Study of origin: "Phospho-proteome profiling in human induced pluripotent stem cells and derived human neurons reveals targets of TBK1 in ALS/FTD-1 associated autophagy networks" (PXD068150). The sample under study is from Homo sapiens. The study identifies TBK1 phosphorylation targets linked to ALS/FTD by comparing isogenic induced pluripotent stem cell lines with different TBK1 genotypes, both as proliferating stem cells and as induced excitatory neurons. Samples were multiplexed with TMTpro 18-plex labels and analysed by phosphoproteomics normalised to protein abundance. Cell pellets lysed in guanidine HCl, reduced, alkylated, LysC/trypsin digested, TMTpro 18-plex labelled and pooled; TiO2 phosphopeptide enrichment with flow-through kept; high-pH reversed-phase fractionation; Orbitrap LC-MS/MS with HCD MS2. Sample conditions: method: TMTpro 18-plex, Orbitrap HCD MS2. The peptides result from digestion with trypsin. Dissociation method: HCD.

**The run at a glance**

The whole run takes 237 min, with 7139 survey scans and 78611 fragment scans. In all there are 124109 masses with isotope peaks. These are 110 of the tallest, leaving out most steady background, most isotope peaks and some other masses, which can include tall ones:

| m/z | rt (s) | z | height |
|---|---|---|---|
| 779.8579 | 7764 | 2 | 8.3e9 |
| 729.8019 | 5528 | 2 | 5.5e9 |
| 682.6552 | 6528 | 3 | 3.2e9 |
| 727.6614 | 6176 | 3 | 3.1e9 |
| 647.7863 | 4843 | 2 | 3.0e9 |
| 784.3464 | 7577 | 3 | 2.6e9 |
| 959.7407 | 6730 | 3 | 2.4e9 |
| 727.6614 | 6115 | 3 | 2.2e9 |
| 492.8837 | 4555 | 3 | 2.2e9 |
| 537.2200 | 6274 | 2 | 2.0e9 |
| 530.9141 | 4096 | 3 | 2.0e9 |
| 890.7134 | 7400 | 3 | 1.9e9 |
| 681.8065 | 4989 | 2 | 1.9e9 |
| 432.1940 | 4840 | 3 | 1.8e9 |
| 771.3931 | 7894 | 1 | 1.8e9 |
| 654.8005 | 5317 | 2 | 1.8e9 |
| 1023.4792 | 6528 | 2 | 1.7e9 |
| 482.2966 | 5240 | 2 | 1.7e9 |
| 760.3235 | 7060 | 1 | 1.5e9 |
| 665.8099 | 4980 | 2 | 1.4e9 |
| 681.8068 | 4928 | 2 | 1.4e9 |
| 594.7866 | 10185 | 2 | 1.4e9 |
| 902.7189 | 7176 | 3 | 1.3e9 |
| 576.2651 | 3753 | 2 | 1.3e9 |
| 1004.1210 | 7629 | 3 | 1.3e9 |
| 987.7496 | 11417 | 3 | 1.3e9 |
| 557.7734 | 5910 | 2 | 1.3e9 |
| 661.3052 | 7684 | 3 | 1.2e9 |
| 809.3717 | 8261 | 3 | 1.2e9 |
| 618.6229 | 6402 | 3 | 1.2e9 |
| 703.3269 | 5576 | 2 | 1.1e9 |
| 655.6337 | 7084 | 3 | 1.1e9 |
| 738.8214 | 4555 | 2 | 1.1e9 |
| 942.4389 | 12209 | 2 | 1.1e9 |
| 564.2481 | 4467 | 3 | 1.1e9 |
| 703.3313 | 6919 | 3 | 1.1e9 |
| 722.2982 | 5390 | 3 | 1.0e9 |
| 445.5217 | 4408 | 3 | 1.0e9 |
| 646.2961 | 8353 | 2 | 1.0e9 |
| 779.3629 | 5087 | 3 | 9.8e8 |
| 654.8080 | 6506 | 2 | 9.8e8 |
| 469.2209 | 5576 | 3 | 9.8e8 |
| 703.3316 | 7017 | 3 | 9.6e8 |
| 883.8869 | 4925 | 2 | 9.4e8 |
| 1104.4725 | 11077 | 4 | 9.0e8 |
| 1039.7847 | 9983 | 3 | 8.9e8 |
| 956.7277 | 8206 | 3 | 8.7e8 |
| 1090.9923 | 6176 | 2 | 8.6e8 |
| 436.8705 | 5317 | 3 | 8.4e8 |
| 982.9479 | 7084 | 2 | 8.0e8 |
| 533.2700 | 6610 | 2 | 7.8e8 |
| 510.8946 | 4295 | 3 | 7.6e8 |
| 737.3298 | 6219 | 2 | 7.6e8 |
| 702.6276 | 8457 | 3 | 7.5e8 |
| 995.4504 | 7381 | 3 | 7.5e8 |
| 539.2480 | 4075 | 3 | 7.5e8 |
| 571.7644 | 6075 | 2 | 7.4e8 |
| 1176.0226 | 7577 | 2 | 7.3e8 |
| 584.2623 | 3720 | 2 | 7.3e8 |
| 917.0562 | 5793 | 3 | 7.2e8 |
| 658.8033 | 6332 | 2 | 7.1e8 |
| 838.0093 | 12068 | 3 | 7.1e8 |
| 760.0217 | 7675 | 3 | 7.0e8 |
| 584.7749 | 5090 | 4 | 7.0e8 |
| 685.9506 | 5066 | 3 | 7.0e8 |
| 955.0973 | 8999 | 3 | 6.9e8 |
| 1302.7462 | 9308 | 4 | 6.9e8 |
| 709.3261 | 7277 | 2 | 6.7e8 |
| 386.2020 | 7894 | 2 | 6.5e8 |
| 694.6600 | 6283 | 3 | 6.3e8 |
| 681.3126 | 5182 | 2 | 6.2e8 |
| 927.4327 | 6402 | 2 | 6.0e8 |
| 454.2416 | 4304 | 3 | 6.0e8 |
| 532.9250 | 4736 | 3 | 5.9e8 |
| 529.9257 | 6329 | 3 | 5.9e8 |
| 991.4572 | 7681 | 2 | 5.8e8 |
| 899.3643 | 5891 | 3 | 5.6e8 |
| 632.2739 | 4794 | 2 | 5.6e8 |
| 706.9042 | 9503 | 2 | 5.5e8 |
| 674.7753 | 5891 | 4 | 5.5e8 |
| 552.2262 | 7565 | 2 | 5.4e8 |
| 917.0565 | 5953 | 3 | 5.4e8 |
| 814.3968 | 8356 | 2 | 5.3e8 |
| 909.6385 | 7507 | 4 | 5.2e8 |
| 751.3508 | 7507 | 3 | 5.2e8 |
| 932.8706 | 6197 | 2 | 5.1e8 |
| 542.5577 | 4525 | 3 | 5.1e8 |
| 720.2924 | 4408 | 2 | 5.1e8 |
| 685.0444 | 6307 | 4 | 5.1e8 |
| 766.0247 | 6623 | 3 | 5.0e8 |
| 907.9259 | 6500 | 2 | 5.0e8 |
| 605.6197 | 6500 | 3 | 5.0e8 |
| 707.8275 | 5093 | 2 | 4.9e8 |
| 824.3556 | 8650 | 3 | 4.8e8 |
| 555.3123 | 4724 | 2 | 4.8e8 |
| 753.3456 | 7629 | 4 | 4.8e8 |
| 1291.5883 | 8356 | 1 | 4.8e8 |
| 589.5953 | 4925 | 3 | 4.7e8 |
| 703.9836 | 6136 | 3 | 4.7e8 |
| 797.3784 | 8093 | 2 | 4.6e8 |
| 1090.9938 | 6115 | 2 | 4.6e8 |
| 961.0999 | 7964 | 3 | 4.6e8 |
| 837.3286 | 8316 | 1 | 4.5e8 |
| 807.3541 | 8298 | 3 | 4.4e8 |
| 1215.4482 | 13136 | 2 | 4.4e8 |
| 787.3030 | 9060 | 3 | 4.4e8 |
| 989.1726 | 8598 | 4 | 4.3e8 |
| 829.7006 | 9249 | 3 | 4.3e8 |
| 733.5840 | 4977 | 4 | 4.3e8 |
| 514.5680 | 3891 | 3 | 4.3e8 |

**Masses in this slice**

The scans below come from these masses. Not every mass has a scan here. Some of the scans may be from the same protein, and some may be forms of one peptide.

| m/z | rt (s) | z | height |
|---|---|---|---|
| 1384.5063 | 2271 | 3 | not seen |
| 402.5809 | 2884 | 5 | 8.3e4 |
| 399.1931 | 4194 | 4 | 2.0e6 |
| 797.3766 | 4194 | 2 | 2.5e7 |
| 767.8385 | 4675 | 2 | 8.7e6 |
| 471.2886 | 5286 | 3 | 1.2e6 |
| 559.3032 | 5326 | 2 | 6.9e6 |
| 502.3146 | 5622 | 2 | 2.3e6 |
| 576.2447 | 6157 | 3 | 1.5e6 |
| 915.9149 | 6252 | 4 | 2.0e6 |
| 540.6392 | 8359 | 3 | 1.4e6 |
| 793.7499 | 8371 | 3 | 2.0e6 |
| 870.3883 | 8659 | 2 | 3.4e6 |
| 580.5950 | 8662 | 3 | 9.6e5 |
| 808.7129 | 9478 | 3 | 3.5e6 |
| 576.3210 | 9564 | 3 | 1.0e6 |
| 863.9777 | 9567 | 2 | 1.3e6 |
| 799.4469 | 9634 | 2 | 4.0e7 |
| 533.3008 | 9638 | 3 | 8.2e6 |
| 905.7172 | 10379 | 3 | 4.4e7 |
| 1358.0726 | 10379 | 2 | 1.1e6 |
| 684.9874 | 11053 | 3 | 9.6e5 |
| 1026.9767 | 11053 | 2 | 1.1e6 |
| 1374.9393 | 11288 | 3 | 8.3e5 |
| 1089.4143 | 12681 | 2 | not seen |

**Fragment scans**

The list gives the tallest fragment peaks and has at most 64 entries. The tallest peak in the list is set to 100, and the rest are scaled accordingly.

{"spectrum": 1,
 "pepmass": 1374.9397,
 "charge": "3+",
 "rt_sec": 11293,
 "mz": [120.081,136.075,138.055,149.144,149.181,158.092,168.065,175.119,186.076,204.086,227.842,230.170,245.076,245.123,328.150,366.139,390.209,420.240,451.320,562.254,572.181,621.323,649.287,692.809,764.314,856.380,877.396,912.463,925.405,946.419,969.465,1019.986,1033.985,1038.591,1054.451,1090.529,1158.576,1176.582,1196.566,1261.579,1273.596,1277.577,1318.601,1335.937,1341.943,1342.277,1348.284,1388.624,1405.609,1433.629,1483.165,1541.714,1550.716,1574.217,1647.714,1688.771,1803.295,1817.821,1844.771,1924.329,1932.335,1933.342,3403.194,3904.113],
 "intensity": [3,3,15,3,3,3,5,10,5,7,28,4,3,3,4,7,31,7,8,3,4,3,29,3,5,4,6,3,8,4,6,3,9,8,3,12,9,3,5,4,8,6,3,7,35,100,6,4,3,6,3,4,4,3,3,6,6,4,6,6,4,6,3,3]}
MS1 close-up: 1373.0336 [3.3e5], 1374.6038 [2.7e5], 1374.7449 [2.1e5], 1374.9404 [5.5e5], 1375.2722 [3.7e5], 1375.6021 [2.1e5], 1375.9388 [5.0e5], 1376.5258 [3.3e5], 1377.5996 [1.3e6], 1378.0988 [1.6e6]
ID: [TMTpro]-DSSSEDESSRPTEIIEIPDEDDDVLS[Phospho]IDSGDAGSR as its M+1 isotope 0.99
Assigned peaks: 158.092 = y1-17, 175.119 = y1, 245.076 = int. ED, 245.123 = y2-17, 328.150 = int. PTE, 390.209 = y4, 420.240 = b1, 562.254 = y6, 572.181 = int. PDEDD, 649.287 = y7, 692.809 = b10^2+, 764.314 = y8, 856.380 = b13^2+, 877.396 = y9, 925.405 = b6, 946.419 = y10-98, 969.465 = b15^2+, 1033.985 = b16^2+, 1054.451 = b7, 1090.529 = b17^2+, 1158.576 = y12-98, 1196.566 = b19^2+, 1273.596 = y13-98, 1318.601 = b21^2+, 1341.943 = precursor-98^3+, 1342.277 = precursor-98^3+ isotope, 1388.624 = y14-98, 1433.629 = b23^2+, 1483.165 = b24^2+, 1574.217 = b26-98^2+, 1647.714 = y30-18^2+, 1817.821 = b31-98^2+, 1844.771 = y18-98

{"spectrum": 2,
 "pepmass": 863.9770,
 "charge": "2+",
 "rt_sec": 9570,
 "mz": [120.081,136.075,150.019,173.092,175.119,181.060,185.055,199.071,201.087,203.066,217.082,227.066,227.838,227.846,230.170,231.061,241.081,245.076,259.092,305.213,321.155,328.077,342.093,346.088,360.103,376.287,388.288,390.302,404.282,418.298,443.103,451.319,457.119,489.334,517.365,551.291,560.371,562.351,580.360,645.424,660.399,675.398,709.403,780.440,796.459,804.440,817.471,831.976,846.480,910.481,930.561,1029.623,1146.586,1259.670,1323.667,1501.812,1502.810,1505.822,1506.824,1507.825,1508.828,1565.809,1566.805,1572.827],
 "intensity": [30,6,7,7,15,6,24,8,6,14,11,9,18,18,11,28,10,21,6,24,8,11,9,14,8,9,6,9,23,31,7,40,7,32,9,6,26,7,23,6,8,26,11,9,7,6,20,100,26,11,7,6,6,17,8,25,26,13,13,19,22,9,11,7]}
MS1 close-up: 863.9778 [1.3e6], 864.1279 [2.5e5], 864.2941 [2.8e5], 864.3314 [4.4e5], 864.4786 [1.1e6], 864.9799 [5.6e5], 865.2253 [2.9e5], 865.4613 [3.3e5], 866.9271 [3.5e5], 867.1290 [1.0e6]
ID: [TMTpro]-VLQGDLVM[Oxidation]NVYR 0.90
Assigned peaks: 136.075 = immonium Y, 175.119 = y1, 305.213 = tag ion, 321.155 = y2-17, 376.287 = a1, 404.282 = b1, 517.365 = b2, 551.291 = y4, 645.424 = b3, 817.471 = b5, 831.976 = precursor-64^2+, 846.480 = y7-64, 910.481 = y7, 930.561 = b6, 1029.623 = b7, 1146.586 = y10-64, 1259.670 = y11-64, 1323.667 = y11

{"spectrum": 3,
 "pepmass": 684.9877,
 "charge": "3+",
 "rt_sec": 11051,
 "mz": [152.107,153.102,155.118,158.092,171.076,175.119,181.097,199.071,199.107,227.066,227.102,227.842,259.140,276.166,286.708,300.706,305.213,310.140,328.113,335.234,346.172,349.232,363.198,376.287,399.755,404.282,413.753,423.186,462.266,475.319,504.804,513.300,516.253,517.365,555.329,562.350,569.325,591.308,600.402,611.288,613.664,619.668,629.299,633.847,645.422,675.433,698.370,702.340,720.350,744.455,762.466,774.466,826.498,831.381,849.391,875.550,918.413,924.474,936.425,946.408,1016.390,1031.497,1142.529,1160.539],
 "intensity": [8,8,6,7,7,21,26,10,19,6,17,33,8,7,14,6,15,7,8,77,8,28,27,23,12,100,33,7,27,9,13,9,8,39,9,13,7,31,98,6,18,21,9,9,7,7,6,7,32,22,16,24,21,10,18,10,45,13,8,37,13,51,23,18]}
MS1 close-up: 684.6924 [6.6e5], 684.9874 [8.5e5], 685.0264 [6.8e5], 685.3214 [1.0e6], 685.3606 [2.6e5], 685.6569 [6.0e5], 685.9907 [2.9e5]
ID: [TMTpro]-VLT[Phospho]PELS[Phospho]EEEVSTR 0.99
Assigned peaks: 158.092 = y1-17, 175.119 = y1, 199.107 = int. PE-28, 227.102 = int. PE, 259.140 = y2-17, 276.166 = y2, 305.213 = tag ion, 346.172 = y3-17, 363.198 = y3, 376.287 = a1, 404.282 = b1, 462.266 = y4, 516.253 = y9-98^2+, 517.365 = b2, 591.308 = y5, 600.402 = b3-98, 629.299 = y11-98^2+, 702.340 = y6-18, 720.350 = y6, 826.498 = b5-98, 831.381 = y7-18, 849.391 = y7, 918.413 = y8-98, 924.474 = b5, 1016.390 = y8, 1031.497 = y9-98, 1160.539 = y10-98

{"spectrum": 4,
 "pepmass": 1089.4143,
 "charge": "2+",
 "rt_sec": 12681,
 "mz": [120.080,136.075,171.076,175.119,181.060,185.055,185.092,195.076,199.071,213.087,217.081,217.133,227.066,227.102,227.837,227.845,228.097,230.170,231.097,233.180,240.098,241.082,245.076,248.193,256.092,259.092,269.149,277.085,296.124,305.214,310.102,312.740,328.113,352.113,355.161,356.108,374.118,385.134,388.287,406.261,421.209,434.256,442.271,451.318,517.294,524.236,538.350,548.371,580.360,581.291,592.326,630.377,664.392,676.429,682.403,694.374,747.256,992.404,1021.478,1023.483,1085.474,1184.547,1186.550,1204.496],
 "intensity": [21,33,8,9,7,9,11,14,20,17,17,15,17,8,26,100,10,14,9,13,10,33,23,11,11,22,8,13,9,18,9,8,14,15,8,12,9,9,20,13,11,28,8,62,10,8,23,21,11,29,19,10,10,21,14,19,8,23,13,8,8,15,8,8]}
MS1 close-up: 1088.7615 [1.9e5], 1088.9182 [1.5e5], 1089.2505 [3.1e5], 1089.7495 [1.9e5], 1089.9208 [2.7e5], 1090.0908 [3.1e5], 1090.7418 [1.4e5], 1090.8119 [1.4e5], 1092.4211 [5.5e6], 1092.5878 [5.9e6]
ID: unassigned

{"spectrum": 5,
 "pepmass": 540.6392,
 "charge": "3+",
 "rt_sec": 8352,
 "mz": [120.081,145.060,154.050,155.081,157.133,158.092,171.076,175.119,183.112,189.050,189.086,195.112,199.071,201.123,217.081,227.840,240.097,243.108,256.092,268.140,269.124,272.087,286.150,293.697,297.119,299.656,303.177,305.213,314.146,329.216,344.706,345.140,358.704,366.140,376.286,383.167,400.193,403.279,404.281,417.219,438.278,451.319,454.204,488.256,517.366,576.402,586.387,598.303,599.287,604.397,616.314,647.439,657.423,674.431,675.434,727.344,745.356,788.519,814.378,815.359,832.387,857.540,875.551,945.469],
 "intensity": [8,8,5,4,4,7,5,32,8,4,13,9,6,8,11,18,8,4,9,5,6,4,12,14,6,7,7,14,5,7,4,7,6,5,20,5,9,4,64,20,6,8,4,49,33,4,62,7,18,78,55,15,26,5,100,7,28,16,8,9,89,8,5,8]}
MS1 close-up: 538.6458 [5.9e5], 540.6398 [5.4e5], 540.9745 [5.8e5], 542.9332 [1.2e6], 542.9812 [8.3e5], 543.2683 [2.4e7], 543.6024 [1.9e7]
ID: [TMTpro]-VISALSEQANQR 0.99
Assigned peaks: 158.092 = y1-17, 175.119 = y1, 183.112 = int. IS-18, 189.086 = int. SE-28, 199.071 = int. SE-18, 201.123 = int. IS, 217.081 = int. SE, 243.108 = int. NQ, 286.150 = y2-17, 303.177 = y2, 305.213 = tag ion, 314.146 = int. QAN, 345.140 = int. SEQ, 376.286 = a1, 400.193 = y3-17, 404.281 = b1, 417.219 = y3, 488.256 = y4, 517.366 = b2, 576.402 = a3, 586.387 = b3-18, 599.287 = y5-17, 604.397 = b3, 616.314 = y5, 647.439 = a4, 657.423 = b4-18, 675.434 = b4, 727.344 = y6-18, 745.356 = y6, 788.519 = b5, 814.378 = y7-18, 815.359 = y7-17, 832.387 = y7, 857.540 = b6-18, 875.551 = b6, 945.469 = y8

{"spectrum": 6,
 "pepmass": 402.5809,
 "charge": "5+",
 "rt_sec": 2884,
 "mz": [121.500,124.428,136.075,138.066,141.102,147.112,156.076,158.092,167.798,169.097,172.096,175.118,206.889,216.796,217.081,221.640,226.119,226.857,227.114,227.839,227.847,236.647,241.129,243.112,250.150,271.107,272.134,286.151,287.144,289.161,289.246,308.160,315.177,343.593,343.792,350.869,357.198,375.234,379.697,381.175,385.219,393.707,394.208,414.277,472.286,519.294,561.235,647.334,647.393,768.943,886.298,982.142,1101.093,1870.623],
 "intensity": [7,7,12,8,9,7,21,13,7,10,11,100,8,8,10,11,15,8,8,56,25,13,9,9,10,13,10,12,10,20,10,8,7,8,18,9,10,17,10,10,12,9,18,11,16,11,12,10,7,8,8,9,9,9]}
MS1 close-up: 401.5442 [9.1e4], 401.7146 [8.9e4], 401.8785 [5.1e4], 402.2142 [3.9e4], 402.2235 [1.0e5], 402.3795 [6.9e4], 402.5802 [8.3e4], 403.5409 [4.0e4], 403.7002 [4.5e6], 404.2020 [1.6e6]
ID: unidentified

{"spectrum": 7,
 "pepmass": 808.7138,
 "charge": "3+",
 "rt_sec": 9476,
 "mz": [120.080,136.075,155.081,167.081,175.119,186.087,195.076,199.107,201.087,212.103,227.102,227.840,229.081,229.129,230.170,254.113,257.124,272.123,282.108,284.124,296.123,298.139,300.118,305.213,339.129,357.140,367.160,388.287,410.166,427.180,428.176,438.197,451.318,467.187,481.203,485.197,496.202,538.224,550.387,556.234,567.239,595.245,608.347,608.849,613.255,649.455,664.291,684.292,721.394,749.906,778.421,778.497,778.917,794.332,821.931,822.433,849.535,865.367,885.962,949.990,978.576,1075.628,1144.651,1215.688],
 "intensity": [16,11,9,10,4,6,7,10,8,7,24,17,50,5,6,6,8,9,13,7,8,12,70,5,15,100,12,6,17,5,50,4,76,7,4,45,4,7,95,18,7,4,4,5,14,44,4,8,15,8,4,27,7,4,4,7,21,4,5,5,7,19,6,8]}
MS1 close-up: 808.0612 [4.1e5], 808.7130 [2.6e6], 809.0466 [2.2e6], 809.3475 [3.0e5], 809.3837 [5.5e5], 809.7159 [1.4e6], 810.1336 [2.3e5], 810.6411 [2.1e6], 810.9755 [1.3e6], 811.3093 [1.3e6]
ID: [Acetyl]-GEAGAGAGASGGPEAS[Phospho]PEAEVVK[TMTpro] 0.99
Assigned peaks: 155.081 = int. GP, 186.087 = int. GAG, 199.107 = int. PE-28, 201.087 = a2, 212.103 = int. GGP, 227.102 = int. PE, 229.081 = b2, 257.124 = int. AGAG, 272.123 = a3, 282.108 = b3-18, 284.124 = int. GPE, 298.139 = int. PEA, 300.118 = b3, 305.213 = tag ion, 339.129 = b4-18, 357.140 = b4, 410.166 = b5-18, 427.180 = int. PEAE, 428.176 = b5, 451.318 = y1, 467.187 = b6-18, 485.197 = b6, 538.224 = b7-18, 550.387 = y2, 556.234 = b7, 595.245 = b8-18, 608.347 = y9-98^2+, 608.849 = y9-98^2+ isotope, 613.255 = b8, 649.455 = y3, 684.292 = b9, 721.394 = y11-98^2+, 749.906 = y12-98^2+, 778.421 = y13-98^2+, 778.497 = y4, 778.917 = y13-98^2+ isotope, 821.931 = y14-98^2+, 822.433 = y14-98^2+ isotope, 849.535 = y5, 885.962 = y16-98^2+, 949.990 = y18-98^2+, 978.576 = y6, 1075.628 = y7, 1144.651 = y8-98, 1215.688 = y9-98

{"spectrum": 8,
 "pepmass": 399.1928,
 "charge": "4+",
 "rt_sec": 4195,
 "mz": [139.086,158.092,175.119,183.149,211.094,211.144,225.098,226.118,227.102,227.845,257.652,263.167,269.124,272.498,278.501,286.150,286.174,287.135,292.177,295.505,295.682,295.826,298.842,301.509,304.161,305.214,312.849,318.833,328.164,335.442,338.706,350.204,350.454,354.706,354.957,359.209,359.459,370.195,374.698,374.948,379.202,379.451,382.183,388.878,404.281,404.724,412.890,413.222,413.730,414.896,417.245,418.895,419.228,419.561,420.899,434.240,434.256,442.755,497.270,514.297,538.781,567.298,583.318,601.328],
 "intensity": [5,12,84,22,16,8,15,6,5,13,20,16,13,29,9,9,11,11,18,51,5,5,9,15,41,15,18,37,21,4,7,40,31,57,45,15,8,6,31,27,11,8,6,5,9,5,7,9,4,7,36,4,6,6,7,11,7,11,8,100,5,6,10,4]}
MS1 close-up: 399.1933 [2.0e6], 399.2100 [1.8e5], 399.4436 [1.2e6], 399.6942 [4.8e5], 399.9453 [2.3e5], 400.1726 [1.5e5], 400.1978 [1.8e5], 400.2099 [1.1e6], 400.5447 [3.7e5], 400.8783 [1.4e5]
ID: [TMTpro]-ERS[Phospho]RS[Phospho]PIER 0.90
Assigned peaks: 158.092 = y1-17, 175.119 = y1, 257.652 = y4^2+, 286.150 = y2-18, 287.135 = y2-17, 295.682 = b2^2+, 304.161 = y2, 305.214 = tag ion, 374.698 = precursor-98^4+, 374.948 = precursor-98^4+ isotope, 417.245 = y3, 434.256 = b1, 497.270 = y4-17, 514.297 = y4, 583.318 = y5-98

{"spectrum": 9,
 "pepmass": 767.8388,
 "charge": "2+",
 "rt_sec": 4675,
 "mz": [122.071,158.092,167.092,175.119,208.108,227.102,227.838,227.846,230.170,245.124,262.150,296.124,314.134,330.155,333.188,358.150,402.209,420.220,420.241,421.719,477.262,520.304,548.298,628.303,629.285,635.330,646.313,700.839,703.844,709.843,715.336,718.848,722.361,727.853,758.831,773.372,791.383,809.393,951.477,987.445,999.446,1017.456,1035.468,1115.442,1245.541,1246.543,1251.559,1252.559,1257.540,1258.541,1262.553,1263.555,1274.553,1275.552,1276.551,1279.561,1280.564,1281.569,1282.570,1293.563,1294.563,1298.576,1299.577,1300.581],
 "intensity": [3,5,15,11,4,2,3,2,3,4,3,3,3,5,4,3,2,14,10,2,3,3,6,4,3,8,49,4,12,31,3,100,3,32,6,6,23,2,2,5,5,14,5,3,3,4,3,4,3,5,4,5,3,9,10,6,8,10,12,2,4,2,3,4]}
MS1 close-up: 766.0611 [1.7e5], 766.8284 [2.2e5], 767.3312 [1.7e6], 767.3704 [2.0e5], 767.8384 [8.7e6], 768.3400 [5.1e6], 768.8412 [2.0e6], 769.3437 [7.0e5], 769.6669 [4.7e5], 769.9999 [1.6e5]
ID: [TMTpro]-DGASSS[Phospho]PESASR 0.99
Assigned peaks: 158.092 = y1-17, 175.119 = y1, 227.102 = int. PE, 245.124 = y2-17, 262.150 = y2, 296.124 = int. PES-18, 314.134 = int. PES, 333.188 = y3, 402.209 = y4-18, 420.220 = y4, 420.241 = b1, 477.262 = b2, 520.304 = a3, 548.298 = b3, 628.303 = y6-18, 629.285 = y6-17, 635.330 = b4, 646.313 = y6, 715.336 = y7-98, 718.848 = precursor-98^2+, 722.361 = b5, 758.831 = precursor-18^2+, 791.383 = b6-98, 1017.456 = y11-98

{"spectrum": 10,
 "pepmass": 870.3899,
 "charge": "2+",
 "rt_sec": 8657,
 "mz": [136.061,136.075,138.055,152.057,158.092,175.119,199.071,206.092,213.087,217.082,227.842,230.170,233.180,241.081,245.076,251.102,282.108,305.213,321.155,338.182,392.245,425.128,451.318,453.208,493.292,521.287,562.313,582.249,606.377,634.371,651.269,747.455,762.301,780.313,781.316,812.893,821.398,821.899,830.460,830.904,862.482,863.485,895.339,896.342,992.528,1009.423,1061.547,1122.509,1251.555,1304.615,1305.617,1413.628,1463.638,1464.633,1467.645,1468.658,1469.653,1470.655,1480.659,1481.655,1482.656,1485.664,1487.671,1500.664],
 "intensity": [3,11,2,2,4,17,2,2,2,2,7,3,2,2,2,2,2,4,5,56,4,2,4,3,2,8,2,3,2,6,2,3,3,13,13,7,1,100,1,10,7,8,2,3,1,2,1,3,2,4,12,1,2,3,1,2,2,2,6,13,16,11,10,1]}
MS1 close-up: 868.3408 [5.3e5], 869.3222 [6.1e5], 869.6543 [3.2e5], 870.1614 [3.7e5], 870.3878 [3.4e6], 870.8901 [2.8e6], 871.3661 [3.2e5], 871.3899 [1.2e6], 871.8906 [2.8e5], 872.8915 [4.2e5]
ID: [TMTpro]-SEILDES[Phospho]EDYR 0.99
Assigned peaks: 136.075 = immonium Y, 158.092 = y1-17, 175.119 = y1, 305.213 = tag ion, 321.155 = y2-17, 338.182 = y2, 392.245 = b1, 453.208 = y3, 493.292 = a2, 521.287 = b2, 582.249 = y4, 606.377 = a3, 634.371 = b3, 651.269 = y5-98, 747.455 = b4, 780.313 = y6-98, 781.316 = y6-98 isotope, 821.398 = precursor-98^2+, 862.482 = b5, 863.485 = b5 isotope, 895.339 = y7-98, 1304.615 = b9-98

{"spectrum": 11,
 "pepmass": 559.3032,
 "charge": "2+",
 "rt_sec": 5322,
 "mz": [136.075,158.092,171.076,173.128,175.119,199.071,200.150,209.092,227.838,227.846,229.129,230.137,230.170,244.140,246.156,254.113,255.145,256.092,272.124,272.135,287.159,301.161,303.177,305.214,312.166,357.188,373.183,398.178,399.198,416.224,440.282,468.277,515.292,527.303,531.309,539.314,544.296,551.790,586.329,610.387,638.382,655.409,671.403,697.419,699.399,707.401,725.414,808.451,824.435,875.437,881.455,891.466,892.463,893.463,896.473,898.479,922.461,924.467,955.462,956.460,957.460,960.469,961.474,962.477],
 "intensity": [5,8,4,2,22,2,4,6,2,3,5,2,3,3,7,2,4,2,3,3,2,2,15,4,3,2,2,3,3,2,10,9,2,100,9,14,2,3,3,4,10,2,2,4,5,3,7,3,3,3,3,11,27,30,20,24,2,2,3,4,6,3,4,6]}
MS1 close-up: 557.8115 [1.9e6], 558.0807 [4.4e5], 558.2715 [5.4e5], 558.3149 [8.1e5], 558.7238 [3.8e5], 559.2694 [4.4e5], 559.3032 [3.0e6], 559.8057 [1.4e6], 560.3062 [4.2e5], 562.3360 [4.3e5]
ID: [TMTpro]-YAVSM[Oxidation]AR 0.99
Assigned peaks: 136.075 = immonium Y, 158.092 = y1-17, 175.119 = y1, 229.129 = y2-17, 246.156 = y2, 305.214 = tag ion, 416.224 = y4-64, 440.282 = a1, 468.277 = b1, 515.292 = y5-64, 527.303 = precursor-64^2+, 539.314 = b2, 586.329 = y6-64, 610.387 = a3, 638.382 = b3, 697.419 = a4, 707.401 = b4-18, 725.414 = b4, 808.451 = b5-64

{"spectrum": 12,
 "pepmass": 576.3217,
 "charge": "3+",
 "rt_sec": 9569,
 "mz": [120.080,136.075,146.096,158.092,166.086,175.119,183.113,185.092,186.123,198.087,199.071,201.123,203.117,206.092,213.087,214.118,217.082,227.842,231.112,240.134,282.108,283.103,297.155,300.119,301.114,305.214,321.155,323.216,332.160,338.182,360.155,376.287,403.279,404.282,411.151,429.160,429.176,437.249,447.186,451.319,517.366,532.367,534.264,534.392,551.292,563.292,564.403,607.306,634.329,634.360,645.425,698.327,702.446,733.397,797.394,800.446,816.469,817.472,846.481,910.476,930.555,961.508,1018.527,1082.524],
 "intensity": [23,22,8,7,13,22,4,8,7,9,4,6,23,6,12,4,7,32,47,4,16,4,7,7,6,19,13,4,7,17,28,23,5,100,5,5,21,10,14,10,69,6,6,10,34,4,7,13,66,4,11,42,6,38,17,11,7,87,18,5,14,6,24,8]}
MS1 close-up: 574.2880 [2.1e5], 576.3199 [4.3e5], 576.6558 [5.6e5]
Same neutral mass as scan 2, in a different charge state and at about the same time. Shared peaks include that scan's b1, b2, b3, b5, b6, y1, y4 and y7.
ID: [TMTpro]-VLQGDLVM[Oxidation]NVYR 0.99
Assigned peaks: 136.075 = immonium Y, 158.092 = y1-17, 175.119 = y1, 186.123 = int. NV-28, 214.118 = int. NV, 301.114 = int. QGD, 305.214 = tag ion, 321.155 = y2-17, 338.182 = y2, 376.287 = a1, 404.282 = b1, 437.249 = y3, 517.366 = b2, 534.264 = y4-17, 551.292 = y4, 634.329 = y5-64, 645.425 = b3, 698.327 = y5, 702.446 = b4, 733.397 = y6-64, 797.394 = y6, 800.446 = b5-17, 817.472 = b5, 846.481 = y7-64, 910.476 = y7, 930.555 = b6, 961.508 = y8-64, 1018.527 = y9-64, 1082.524 = y9

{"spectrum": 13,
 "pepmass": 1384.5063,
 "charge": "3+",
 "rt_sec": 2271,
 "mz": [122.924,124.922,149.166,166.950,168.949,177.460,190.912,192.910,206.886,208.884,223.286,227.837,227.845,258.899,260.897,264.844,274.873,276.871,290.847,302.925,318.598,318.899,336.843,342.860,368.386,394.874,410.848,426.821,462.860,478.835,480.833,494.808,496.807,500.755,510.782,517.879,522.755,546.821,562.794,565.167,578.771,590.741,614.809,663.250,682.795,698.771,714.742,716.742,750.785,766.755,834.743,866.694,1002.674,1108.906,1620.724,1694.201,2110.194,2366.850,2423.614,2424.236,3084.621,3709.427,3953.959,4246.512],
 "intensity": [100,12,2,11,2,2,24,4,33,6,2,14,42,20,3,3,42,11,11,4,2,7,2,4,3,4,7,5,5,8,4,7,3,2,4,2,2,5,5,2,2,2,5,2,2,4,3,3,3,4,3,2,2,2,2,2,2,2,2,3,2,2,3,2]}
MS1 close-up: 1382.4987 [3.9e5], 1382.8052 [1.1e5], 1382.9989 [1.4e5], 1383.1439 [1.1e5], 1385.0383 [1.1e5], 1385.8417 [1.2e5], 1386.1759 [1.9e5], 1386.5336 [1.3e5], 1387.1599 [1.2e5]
ID: unidentified

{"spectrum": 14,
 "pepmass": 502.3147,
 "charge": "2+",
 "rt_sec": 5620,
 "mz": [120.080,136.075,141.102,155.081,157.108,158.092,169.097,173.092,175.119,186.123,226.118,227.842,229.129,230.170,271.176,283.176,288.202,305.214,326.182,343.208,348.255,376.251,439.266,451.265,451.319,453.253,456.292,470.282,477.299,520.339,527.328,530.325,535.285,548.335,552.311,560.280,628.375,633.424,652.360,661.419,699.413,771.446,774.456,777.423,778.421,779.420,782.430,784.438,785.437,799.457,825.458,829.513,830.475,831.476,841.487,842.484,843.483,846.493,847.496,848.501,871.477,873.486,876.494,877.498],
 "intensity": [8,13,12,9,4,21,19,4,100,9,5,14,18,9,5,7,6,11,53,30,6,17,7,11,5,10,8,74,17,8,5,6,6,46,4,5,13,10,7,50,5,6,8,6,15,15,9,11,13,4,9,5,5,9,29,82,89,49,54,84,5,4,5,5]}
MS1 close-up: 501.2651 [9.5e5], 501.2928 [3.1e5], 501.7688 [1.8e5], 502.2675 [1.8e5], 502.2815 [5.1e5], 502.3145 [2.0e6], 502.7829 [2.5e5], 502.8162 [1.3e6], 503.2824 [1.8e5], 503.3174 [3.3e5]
ID: [TMTpro]-ATALPAR 0.99
Assigned peaks: 157.108 = y1-18, 158.092 = y1-17, 175.119 = y1, 229.129 = y2-17, 305.214 = tag ion, 326.182 = y3-17, 343.208 = y3, 348.255 = a1, 376.251 = b1, 439.266 = y4-17, 456.292 = y4, 477.299 = b2, 520.339 = a3, 527.328 = y5, 530.325 = b3-18, 548.335 = b3, 628.375 = y6, 633.424 = a4, 661.419 = b4, 829.513 = b6

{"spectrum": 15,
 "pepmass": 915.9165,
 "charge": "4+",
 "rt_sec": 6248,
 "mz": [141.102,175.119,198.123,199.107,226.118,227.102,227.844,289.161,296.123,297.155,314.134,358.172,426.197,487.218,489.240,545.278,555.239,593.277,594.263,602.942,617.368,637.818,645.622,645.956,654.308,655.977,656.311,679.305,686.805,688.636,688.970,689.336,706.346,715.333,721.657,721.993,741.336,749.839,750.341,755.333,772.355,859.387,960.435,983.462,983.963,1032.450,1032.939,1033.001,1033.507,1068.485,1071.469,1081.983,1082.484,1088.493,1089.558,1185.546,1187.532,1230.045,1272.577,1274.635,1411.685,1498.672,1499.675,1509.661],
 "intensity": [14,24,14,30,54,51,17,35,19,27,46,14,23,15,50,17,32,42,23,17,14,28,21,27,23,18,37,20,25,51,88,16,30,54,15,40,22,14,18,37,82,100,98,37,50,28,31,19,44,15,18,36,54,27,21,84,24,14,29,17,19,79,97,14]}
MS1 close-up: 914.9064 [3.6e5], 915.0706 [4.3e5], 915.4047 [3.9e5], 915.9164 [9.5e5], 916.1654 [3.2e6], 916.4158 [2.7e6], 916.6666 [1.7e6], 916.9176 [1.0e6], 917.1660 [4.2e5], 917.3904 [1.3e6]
ID: [TMTpro]-RSS[Phospho]EEVDGQHPAQEEVPESPQTSGPEAENR 0.60; else [TMTpro]-RS[Phospho]SEEVDGQHPAQEEVPESPQTSGPEAENR 0.40
Assigned peaks for the first candidate: 175.119 = y1, 198.123 = int. PQ-28, 199.107 = int. PE-28, 226.118 = int. PQ, 227.102 = int. PE, 289.161 = y2, 296.123 = int. PES-18, 297.155 = int. PAQ, 314.134 = int. PES, 358.172 = b3^2+, 426.197 = int. PAQE, 487.218 = b5^2+, 489.240 = y4, 545.278 = b7-98^2+, 555.239 = int. PAQEE, 593.277 = y11^2+, 594.263 = b7^2+, 617.368 = b3-98, 637.818 = b9-98^2+, 645.622 = b14^3+, 645.956 = b14^3+ isotope, 654.308 = int. PAQEEV, 686.805 = b9^2+, 688.636 = b15^3+, 688.970 = b15^3+ isotope, 706.346 = b10-98^2+, 721.657 = b16^3+, 749.839 = y14^2+, 750.341 = y14^2+ isotope, 755.333 = b10^2+, 772.355 = y7, 859.387 = y8, 960.435 = y9, 983.462 = b15-98^2+, 983.963 = b15-98^2+ isotope, 1032.450 = b15^2+, 1033.001 = b16-98^2+, 1033.507 = b16-98^2+ isotope, 1071.469 = y10-17, 1081.983 = b16^2+, 1082.484 = b16^2+ isotope, 1088.493 = y10, 1185.546 = y11, 1187.532 = b7, 1272.577 = y12, 1274.635 = b9-98, 1411.685 = b10-98, 1498.672 = y14, 1499.675 = y14 isotope, 1509.661 = b10

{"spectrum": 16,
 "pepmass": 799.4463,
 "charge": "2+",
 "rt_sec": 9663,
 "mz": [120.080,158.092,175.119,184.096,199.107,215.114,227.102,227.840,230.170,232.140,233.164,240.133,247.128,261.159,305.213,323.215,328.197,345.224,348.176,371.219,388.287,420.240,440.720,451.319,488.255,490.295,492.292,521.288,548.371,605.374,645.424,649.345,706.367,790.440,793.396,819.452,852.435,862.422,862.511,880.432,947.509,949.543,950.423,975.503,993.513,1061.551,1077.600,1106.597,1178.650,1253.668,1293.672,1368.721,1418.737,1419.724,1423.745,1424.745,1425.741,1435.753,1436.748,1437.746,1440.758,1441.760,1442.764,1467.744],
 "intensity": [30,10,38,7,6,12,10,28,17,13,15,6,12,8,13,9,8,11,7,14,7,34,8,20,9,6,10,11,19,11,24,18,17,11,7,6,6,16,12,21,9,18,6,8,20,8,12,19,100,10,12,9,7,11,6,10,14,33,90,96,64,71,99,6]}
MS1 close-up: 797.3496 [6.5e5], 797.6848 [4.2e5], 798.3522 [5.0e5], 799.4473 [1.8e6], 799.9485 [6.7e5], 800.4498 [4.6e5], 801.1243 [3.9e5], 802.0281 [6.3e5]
ID: [TMTpro]-DTQSGSLLFIGR 0.99
Assigned peaks: 120.080 = immonium F, 158.092 = y1-17, 175.119 = y1, 215.114 = y2-17, 232.140 = y2, 305.213 = tag ion, 328.197 = y3-17, 345.224 = y3, 420.240 = b1, 492.292 = y4, 521.288 = b2, 605.374 = y5, 649.345 = b3, 790.440 = precursor-18^2+, 793.396 = b5, 852.435 = a6, 862.422 = b6-18, 862.511 = y8, 880.432 = b6, 949.543 = y9, 975.503 = b7-18, 993.513 = b7, 1077.600 = y10, 1106.597 = b8, 1178.650 = y11, 1253.668 = b9

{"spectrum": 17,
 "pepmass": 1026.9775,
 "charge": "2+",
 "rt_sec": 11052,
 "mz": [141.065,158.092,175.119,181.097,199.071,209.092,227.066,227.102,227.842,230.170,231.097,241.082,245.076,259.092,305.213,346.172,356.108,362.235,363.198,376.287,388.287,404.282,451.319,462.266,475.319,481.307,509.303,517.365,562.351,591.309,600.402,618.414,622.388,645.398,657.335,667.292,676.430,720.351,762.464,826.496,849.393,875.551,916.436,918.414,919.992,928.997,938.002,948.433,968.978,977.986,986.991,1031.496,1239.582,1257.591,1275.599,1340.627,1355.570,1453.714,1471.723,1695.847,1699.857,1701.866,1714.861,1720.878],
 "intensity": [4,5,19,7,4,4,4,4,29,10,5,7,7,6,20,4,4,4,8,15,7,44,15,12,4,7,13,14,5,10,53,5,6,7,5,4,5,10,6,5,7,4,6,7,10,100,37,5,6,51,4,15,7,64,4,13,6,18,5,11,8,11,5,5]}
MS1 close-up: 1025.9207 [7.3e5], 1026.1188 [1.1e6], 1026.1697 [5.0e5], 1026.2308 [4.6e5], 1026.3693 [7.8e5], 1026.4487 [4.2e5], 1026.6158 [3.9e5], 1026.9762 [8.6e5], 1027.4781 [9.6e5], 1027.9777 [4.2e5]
Same neutral mass as scan 3, in a different charge state and at about the same time. Recurring here: that scan's b1, b2, y1, y3, y4, y5, y6 and y7.
ID: [TMTpro]-VLT[Phospho]PELS[Phospho]EEEVSTR 0.99
Assigned peaks: 158.092 = y1-17, 175.119 = y1, 209.092 = int. PE-18, 227.102 = int. PE, 231.097 = int. EE-28, 241.082 = int. EE-18, 259.092 = int. EE, 305.213 = tag ion, 346.172 = y3-17, 363.198 = y3, 376.287 = a1, 404.282 = b1, 462.266 = y4, 517.365 = b2, 591.309 = y5, 600.402 = b3-98, 720.351 = y6, 826.496 = b5-98, 849.393 = y7, 918.414 = y8-98, 977.986 = precursor-98^2+, 1031.496 = y9-98, 1257.591 = y11-98, 1355.570 = y11

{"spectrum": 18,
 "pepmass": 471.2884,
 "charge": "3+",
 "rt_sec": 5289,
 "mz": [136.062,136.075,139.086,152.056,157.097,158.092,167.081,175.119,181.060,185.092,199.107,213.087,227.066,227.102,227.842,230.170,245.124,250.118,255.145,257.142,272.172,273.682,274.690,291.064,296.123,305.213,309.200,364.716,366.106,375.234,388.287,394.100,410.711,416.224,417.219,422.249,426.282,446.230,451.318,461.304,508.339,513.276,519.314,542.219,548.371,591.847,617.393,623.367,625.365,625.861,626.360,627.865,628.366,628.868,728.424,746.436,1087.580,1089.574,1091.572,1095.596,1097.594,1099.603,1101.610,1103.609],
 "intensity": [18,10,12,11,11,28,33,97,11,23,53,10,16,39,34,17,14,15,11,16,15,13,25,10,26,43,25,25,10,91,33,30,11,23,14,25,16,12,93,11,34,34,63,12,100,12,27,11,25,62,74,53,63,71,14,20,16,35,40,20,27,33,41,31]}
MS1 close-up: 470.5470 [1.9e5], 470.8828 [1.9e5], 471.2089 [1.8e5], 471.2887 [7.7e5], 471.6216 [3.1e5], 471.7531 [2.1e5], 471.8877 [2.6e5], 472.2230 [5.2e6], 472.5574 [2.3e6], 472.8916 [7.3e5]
ID: [TMTpro]-NK[TMTpro]ADLSR 0.80
Assigned peaks: 158.092 = y1-17, 175.119 = y1, 245.124 = y2-17, 305.213 = tag ion, 375.234 = y3, 426.282 = b2^2+, 519.314 = b4^2+

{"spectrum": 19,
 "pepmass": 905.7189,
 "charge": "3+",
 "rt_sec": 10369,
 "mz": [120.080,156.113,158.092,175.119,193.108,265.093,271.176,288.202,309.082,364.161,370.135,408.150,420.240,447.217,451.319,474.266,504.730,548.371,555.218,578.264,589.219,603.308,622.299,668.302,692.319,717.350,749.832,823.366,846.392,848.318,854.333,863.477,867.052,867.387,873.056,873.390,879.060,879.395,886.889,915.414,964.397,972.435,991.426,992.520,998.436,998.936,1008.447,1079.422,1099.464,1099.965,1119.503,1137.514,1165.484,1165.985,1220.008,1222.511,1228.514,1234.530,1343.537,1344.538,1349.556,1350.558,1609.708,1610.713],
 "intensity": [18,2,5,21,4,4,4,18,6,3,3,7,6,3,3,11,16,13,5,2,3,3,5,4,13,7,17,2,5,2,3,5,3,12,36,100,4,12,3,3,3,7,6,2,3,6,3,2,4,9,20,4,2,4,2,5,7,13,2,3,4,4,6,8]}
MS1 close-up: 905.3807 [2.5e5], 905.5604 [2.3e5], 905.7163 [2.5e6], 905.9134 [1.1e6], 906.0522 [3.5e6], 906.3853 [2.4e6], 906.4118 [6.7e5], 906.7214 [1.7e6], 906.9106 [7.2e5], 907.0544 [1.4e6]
ID: [TMTpro]-DSDRDDFLDDFGS[Phospho]ENEGELR 0.99
Assigned peaks: 120.080 = immonium F, 158.092 = y1-17, 175.119 = y1, 271.176 = y2-17, 288.202 = y2, 420.240 = b1, 447.217 = b5^2+, 474.266 = y4, 504.730 = b6^2+, 578.264 = b7^2+, 603.308 = y5, 622.299 = b3, 692.319 = b9^2+, 717.350 = y6, 749.832 = b10^2+, 823.366 = b11^2+, 846.392 = y7, 873.056 = precursor-98^3+, 873.390 = precursor-98^3+ isotope, 915.414 = y8-98, 972.435 = y9-98, 991.426 = b6-17, 998.436 = y17-98^2+, 998.936 = y17-98^2+ isotope, 1008.447 = b6, 1099.464 = y19-98^2+, 1099.965 = y19-98^2+ isotope, 1119.503 = y10-98, 1137.514 = b7-18, 1165.484 = b18-98^2+, 1165.985 = b18-98^2+ isotope, 1234.530 = y11-98, 1349.556 = y12-98, 1350.558 = y12-98 isotope, 1609.708 = y14-98, 1610.713 = y14-98 isotope

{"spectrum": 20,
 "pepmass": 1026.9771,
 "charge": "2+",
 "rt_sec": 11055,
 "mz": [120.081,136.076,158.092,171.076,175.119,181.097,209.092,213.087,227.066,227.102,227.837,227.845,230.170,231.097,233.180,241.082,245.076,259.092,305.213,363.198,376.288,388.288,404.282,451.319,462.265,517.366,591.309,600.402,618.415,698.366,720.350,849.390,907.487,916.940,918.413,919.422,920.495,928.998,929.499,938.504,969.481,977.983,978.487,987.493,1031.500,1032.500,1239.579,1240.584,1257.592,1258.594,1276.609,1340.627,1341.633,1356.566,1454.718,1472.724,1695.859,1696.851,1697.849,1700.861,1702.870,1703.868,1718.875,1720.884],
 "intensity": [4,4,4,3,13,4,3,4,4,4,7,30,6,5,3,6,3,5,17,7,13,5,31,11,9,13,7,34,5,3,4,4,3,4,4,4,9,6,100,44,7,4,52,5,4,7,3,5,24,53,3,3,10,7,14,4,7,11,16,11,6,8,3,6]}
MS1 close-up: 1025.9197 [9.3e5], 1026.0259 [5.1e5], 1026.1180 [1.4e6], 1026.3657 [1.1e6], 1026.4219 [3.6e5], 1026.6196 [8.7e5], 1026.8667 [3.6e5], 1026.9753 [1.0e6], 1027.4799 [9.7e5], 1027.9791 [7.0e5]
Same precursor as scan 17 and at about the same time. Shared peaks include that scan's b1, b2, y1, y3, y4, y5, y6 and y7.
ID: [TMTpro]-VLT[Phospho]PELS[Phospho]EEEVSTR 0.99
Assigned peaks: 158.092 = y1-17, 175.119 = y1, 305.213 = tag ion, 363.198 = y3, 376.288 = a1, 404.282 = b1, 462.265 = y4, 517.366 = b2, 591.309 = y5, 600.402 = b3-98, 720.350 = y6, 849.390 = y7, 918.413 = y8-98, 919.422 = y8-98 isotope, 977.983 = precursor-98^2+, 1031.500 = y9-98, 1257.592 = y11-98

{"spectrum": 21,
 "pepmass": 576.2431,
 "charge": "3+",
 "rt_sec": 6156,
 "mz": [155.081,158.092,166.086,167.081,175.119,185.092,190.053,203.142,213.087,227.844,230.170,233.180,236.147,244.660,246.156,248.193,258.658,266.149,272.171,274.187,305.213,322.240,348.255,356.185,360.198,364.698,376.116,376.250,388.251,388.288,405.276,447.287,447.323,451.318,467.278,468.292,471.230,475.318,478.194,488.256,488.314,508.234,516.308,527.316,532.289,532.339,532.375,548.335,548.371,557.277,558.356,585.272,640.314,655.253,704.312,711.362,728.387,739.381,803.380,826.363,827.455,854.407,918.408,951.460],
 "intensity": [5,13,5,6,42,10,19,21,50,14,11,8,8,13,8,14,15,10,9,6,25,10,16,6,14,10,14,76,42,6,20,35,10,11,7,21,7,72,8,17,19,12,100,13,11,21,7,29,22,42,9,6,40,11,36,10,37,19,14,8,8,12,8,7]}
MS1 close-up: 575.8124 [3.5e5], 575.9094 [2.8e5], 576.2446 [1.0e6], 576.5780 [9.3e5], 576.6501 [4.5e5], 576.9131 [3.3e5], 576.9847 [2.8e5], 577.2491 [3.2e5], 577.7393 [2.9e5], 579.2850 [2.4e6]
ID: [TMTpro]-T[Phospho]QPDVM[Oxidation]S[Phospho]QNAR 0.99
Assigned peaks: 158.092 = y1-17, 175.119 = y1, 246.156 = y2, 305.213 = tag ion, 360.198 = y3, 471.230 = y4-17, 488.256 = y4, 508.234 = y9-98^2+, 516.308 = b2-98, 557.277 = y5-98, 655.253 = y5, 704.312 = y6-98, 728.387 = b4-98, 803.380 = y7-98, 826.363 = b4, 827.455 = b5-98, 918.408 = y8-98

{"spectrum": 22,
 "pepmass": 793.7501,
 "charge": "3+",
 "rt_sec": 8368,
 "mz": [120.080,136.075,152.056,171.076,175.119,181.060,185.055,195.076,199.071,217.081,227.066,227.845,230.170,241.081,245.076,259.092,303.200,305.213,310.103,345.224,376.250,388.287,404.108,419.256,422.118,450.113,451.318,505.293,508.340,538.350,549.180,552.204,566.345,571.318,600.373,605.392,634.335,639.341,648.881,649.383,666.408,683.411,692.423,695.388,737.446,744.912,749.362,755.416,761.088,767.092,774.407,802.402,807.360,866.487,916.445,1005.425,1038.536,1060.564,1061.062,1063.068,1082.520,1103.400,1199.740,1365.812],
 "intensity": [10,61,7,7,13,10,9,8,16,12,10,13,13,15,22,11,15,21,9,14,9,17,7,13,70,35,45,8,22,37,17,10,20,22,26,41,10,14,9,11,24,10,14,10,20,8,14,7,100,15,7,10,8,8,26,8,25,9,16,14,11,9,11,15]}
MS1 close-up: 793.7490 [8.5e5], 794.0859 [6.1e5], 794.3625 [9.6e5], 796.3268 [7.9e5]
ID: [TMTpro]-NYGYNPS[Phospho]PVK[TMTpro]PEGLR 0.99
Assigned peaks: 136.075 = immonium Y, 175.119 = y1, 305.213 = tag ion, 345.224 = y3, 419.256 = b1, 571.318 = y5, 600.373 = y8^2+, 639.341 = b3, 683.411 = y10-98^2+, 761.088 = precursor-98^3+, 774.407 = a4, 802.402 = b4, 916.445 = b5, 1082.520 = b7-98, 1199.740 = y8, 1365.812 = y10-98

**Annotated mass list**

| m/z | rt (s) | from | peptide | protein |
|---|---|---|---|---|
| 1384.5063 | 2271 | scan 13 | unknown | - |
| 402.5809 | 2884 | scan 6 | unknown | - |
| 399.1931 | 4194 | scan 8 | [TMTpro]-ERS[Phospho]RS[Phospho]PIER | VGLL4 |
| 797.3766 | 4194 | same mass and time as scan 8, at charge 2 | [TMTpro]-ERS[Phospho]RS[Phospho]PIER | VGLL4 |
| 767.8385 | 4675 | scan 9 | [TMTpro]-DGASSS[Phospho]PESASR | VGLL4 |
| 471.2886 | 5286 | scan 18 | [TMTpro]-NK[TMTpro]ADLSR (uncertain) | SERPINH1, if the peptide is right |
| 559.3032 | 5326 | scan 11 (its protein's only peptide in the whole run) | [TMTpro]-YAVSM[Oxidation]AR | PLS3 (rests on one peptide) |
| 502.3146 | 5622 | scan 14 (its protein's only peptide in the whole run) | [TMTpro]-ATALPAR | XAB2 (rests on one peptide) |
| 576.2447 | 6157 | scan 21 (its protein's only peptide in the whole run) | [TMTpro]-T[Phospho]QPDVM[Oxidation]S[Phospho]QNAR | SMG1 (rests on one peptide) |
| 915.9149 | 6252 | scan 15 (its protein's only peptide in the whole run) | [TMTpro]-RSS[Phospho]EEVDGQHPAQEEVPESPQTSGPEAENR (site uncertain) | RCSD1 (rests on one peptide) |
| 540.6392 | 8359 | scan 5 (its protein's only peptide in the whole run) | [TMTpro]-VISALSEQANQR | KIF14 (rests on one peptide) |
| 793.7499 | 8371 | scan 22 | [TMTpro]-NYGYNPS[Phospho]PVK[TMTpro]PEGLR | SETDB1 |
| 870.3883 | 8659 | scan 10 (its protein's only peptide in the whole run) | [TMTpro]-SEILDES[Phospho]EDYR | CNNM3 (rests on one peptide) |
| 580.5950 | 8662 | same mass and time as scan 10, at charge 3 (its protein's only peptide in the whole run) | [TMTpro]-SEILDES[Phospho]EDYR | CNNM3 (rests on one peptide) |
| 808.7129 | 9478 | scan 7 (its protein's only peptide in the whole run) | [Acetyl]-GEAGAGAGASGGPEAS[Phospho]PEAEVVK[TMTpro] | HGH1 (rests on one peptide) |
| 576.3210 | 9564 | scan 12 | [TMTpro]-VLQGDLVM[Oxidation]NVYR | FASN |
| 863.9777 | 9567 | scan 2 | [TMTpro]-VLQGDLVM[Oxidation]NVYR | FASN |
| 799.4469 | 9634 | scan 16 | [TMTpro]-DTQSGSLLFIGR | SERPINH1 |
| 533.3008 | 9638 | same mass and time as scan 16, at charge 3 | [TMTpro]-DTQSGSLLFIGR | SERPINH1 |
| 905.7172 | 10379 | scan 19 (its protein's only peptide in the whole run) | [TMTpro]-DSDRDDFLDDFGS[Phospho]ENEGELR | PDZD4 (rests on one peptide) |
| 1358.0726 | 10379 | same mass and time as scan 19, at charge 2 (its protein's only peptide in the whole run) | [TMTpro]-DSDRDDFLDDFGS[Phospho]ENEGELR | PDZD4 (rests on one peptide) |
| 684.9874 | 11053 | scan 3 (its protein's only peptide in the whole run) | [TMTpro]-VLT[Phospho]PELS[Phospho]EEEVSTR | SH3D21 (rests on one peptide) |
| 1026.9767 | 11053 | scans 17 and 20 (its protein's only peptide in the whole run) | [TMTpro]-VLT[Phospho]PELS[Phospho]EEEVSTR | SH3D21 (rests on one peptide) |
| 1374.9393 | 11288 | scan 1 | [TMTpro]-DSSSEDESSRPTEIIEIPDEDDDVLS[Phospho]IDSGDAGSR as its M+1 isotope | SETDB1 |
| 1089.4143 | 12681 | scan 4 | unknown | - |

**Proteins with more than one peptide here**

- Scans 1 and 22: 2 peptides of Histone-lysine N-methyltransferase SETDB1 (SETDB1, Q15047). These scans cover residues 109-143 and 1060-1074 of its 1291 residues.
- Scans 8 and 9: 2 peptides of Transcription cofactor vestigial-like protein 4 (VGLL4, Q14135). These scans cover residues 99-107 and 257-268 of its 290 residues.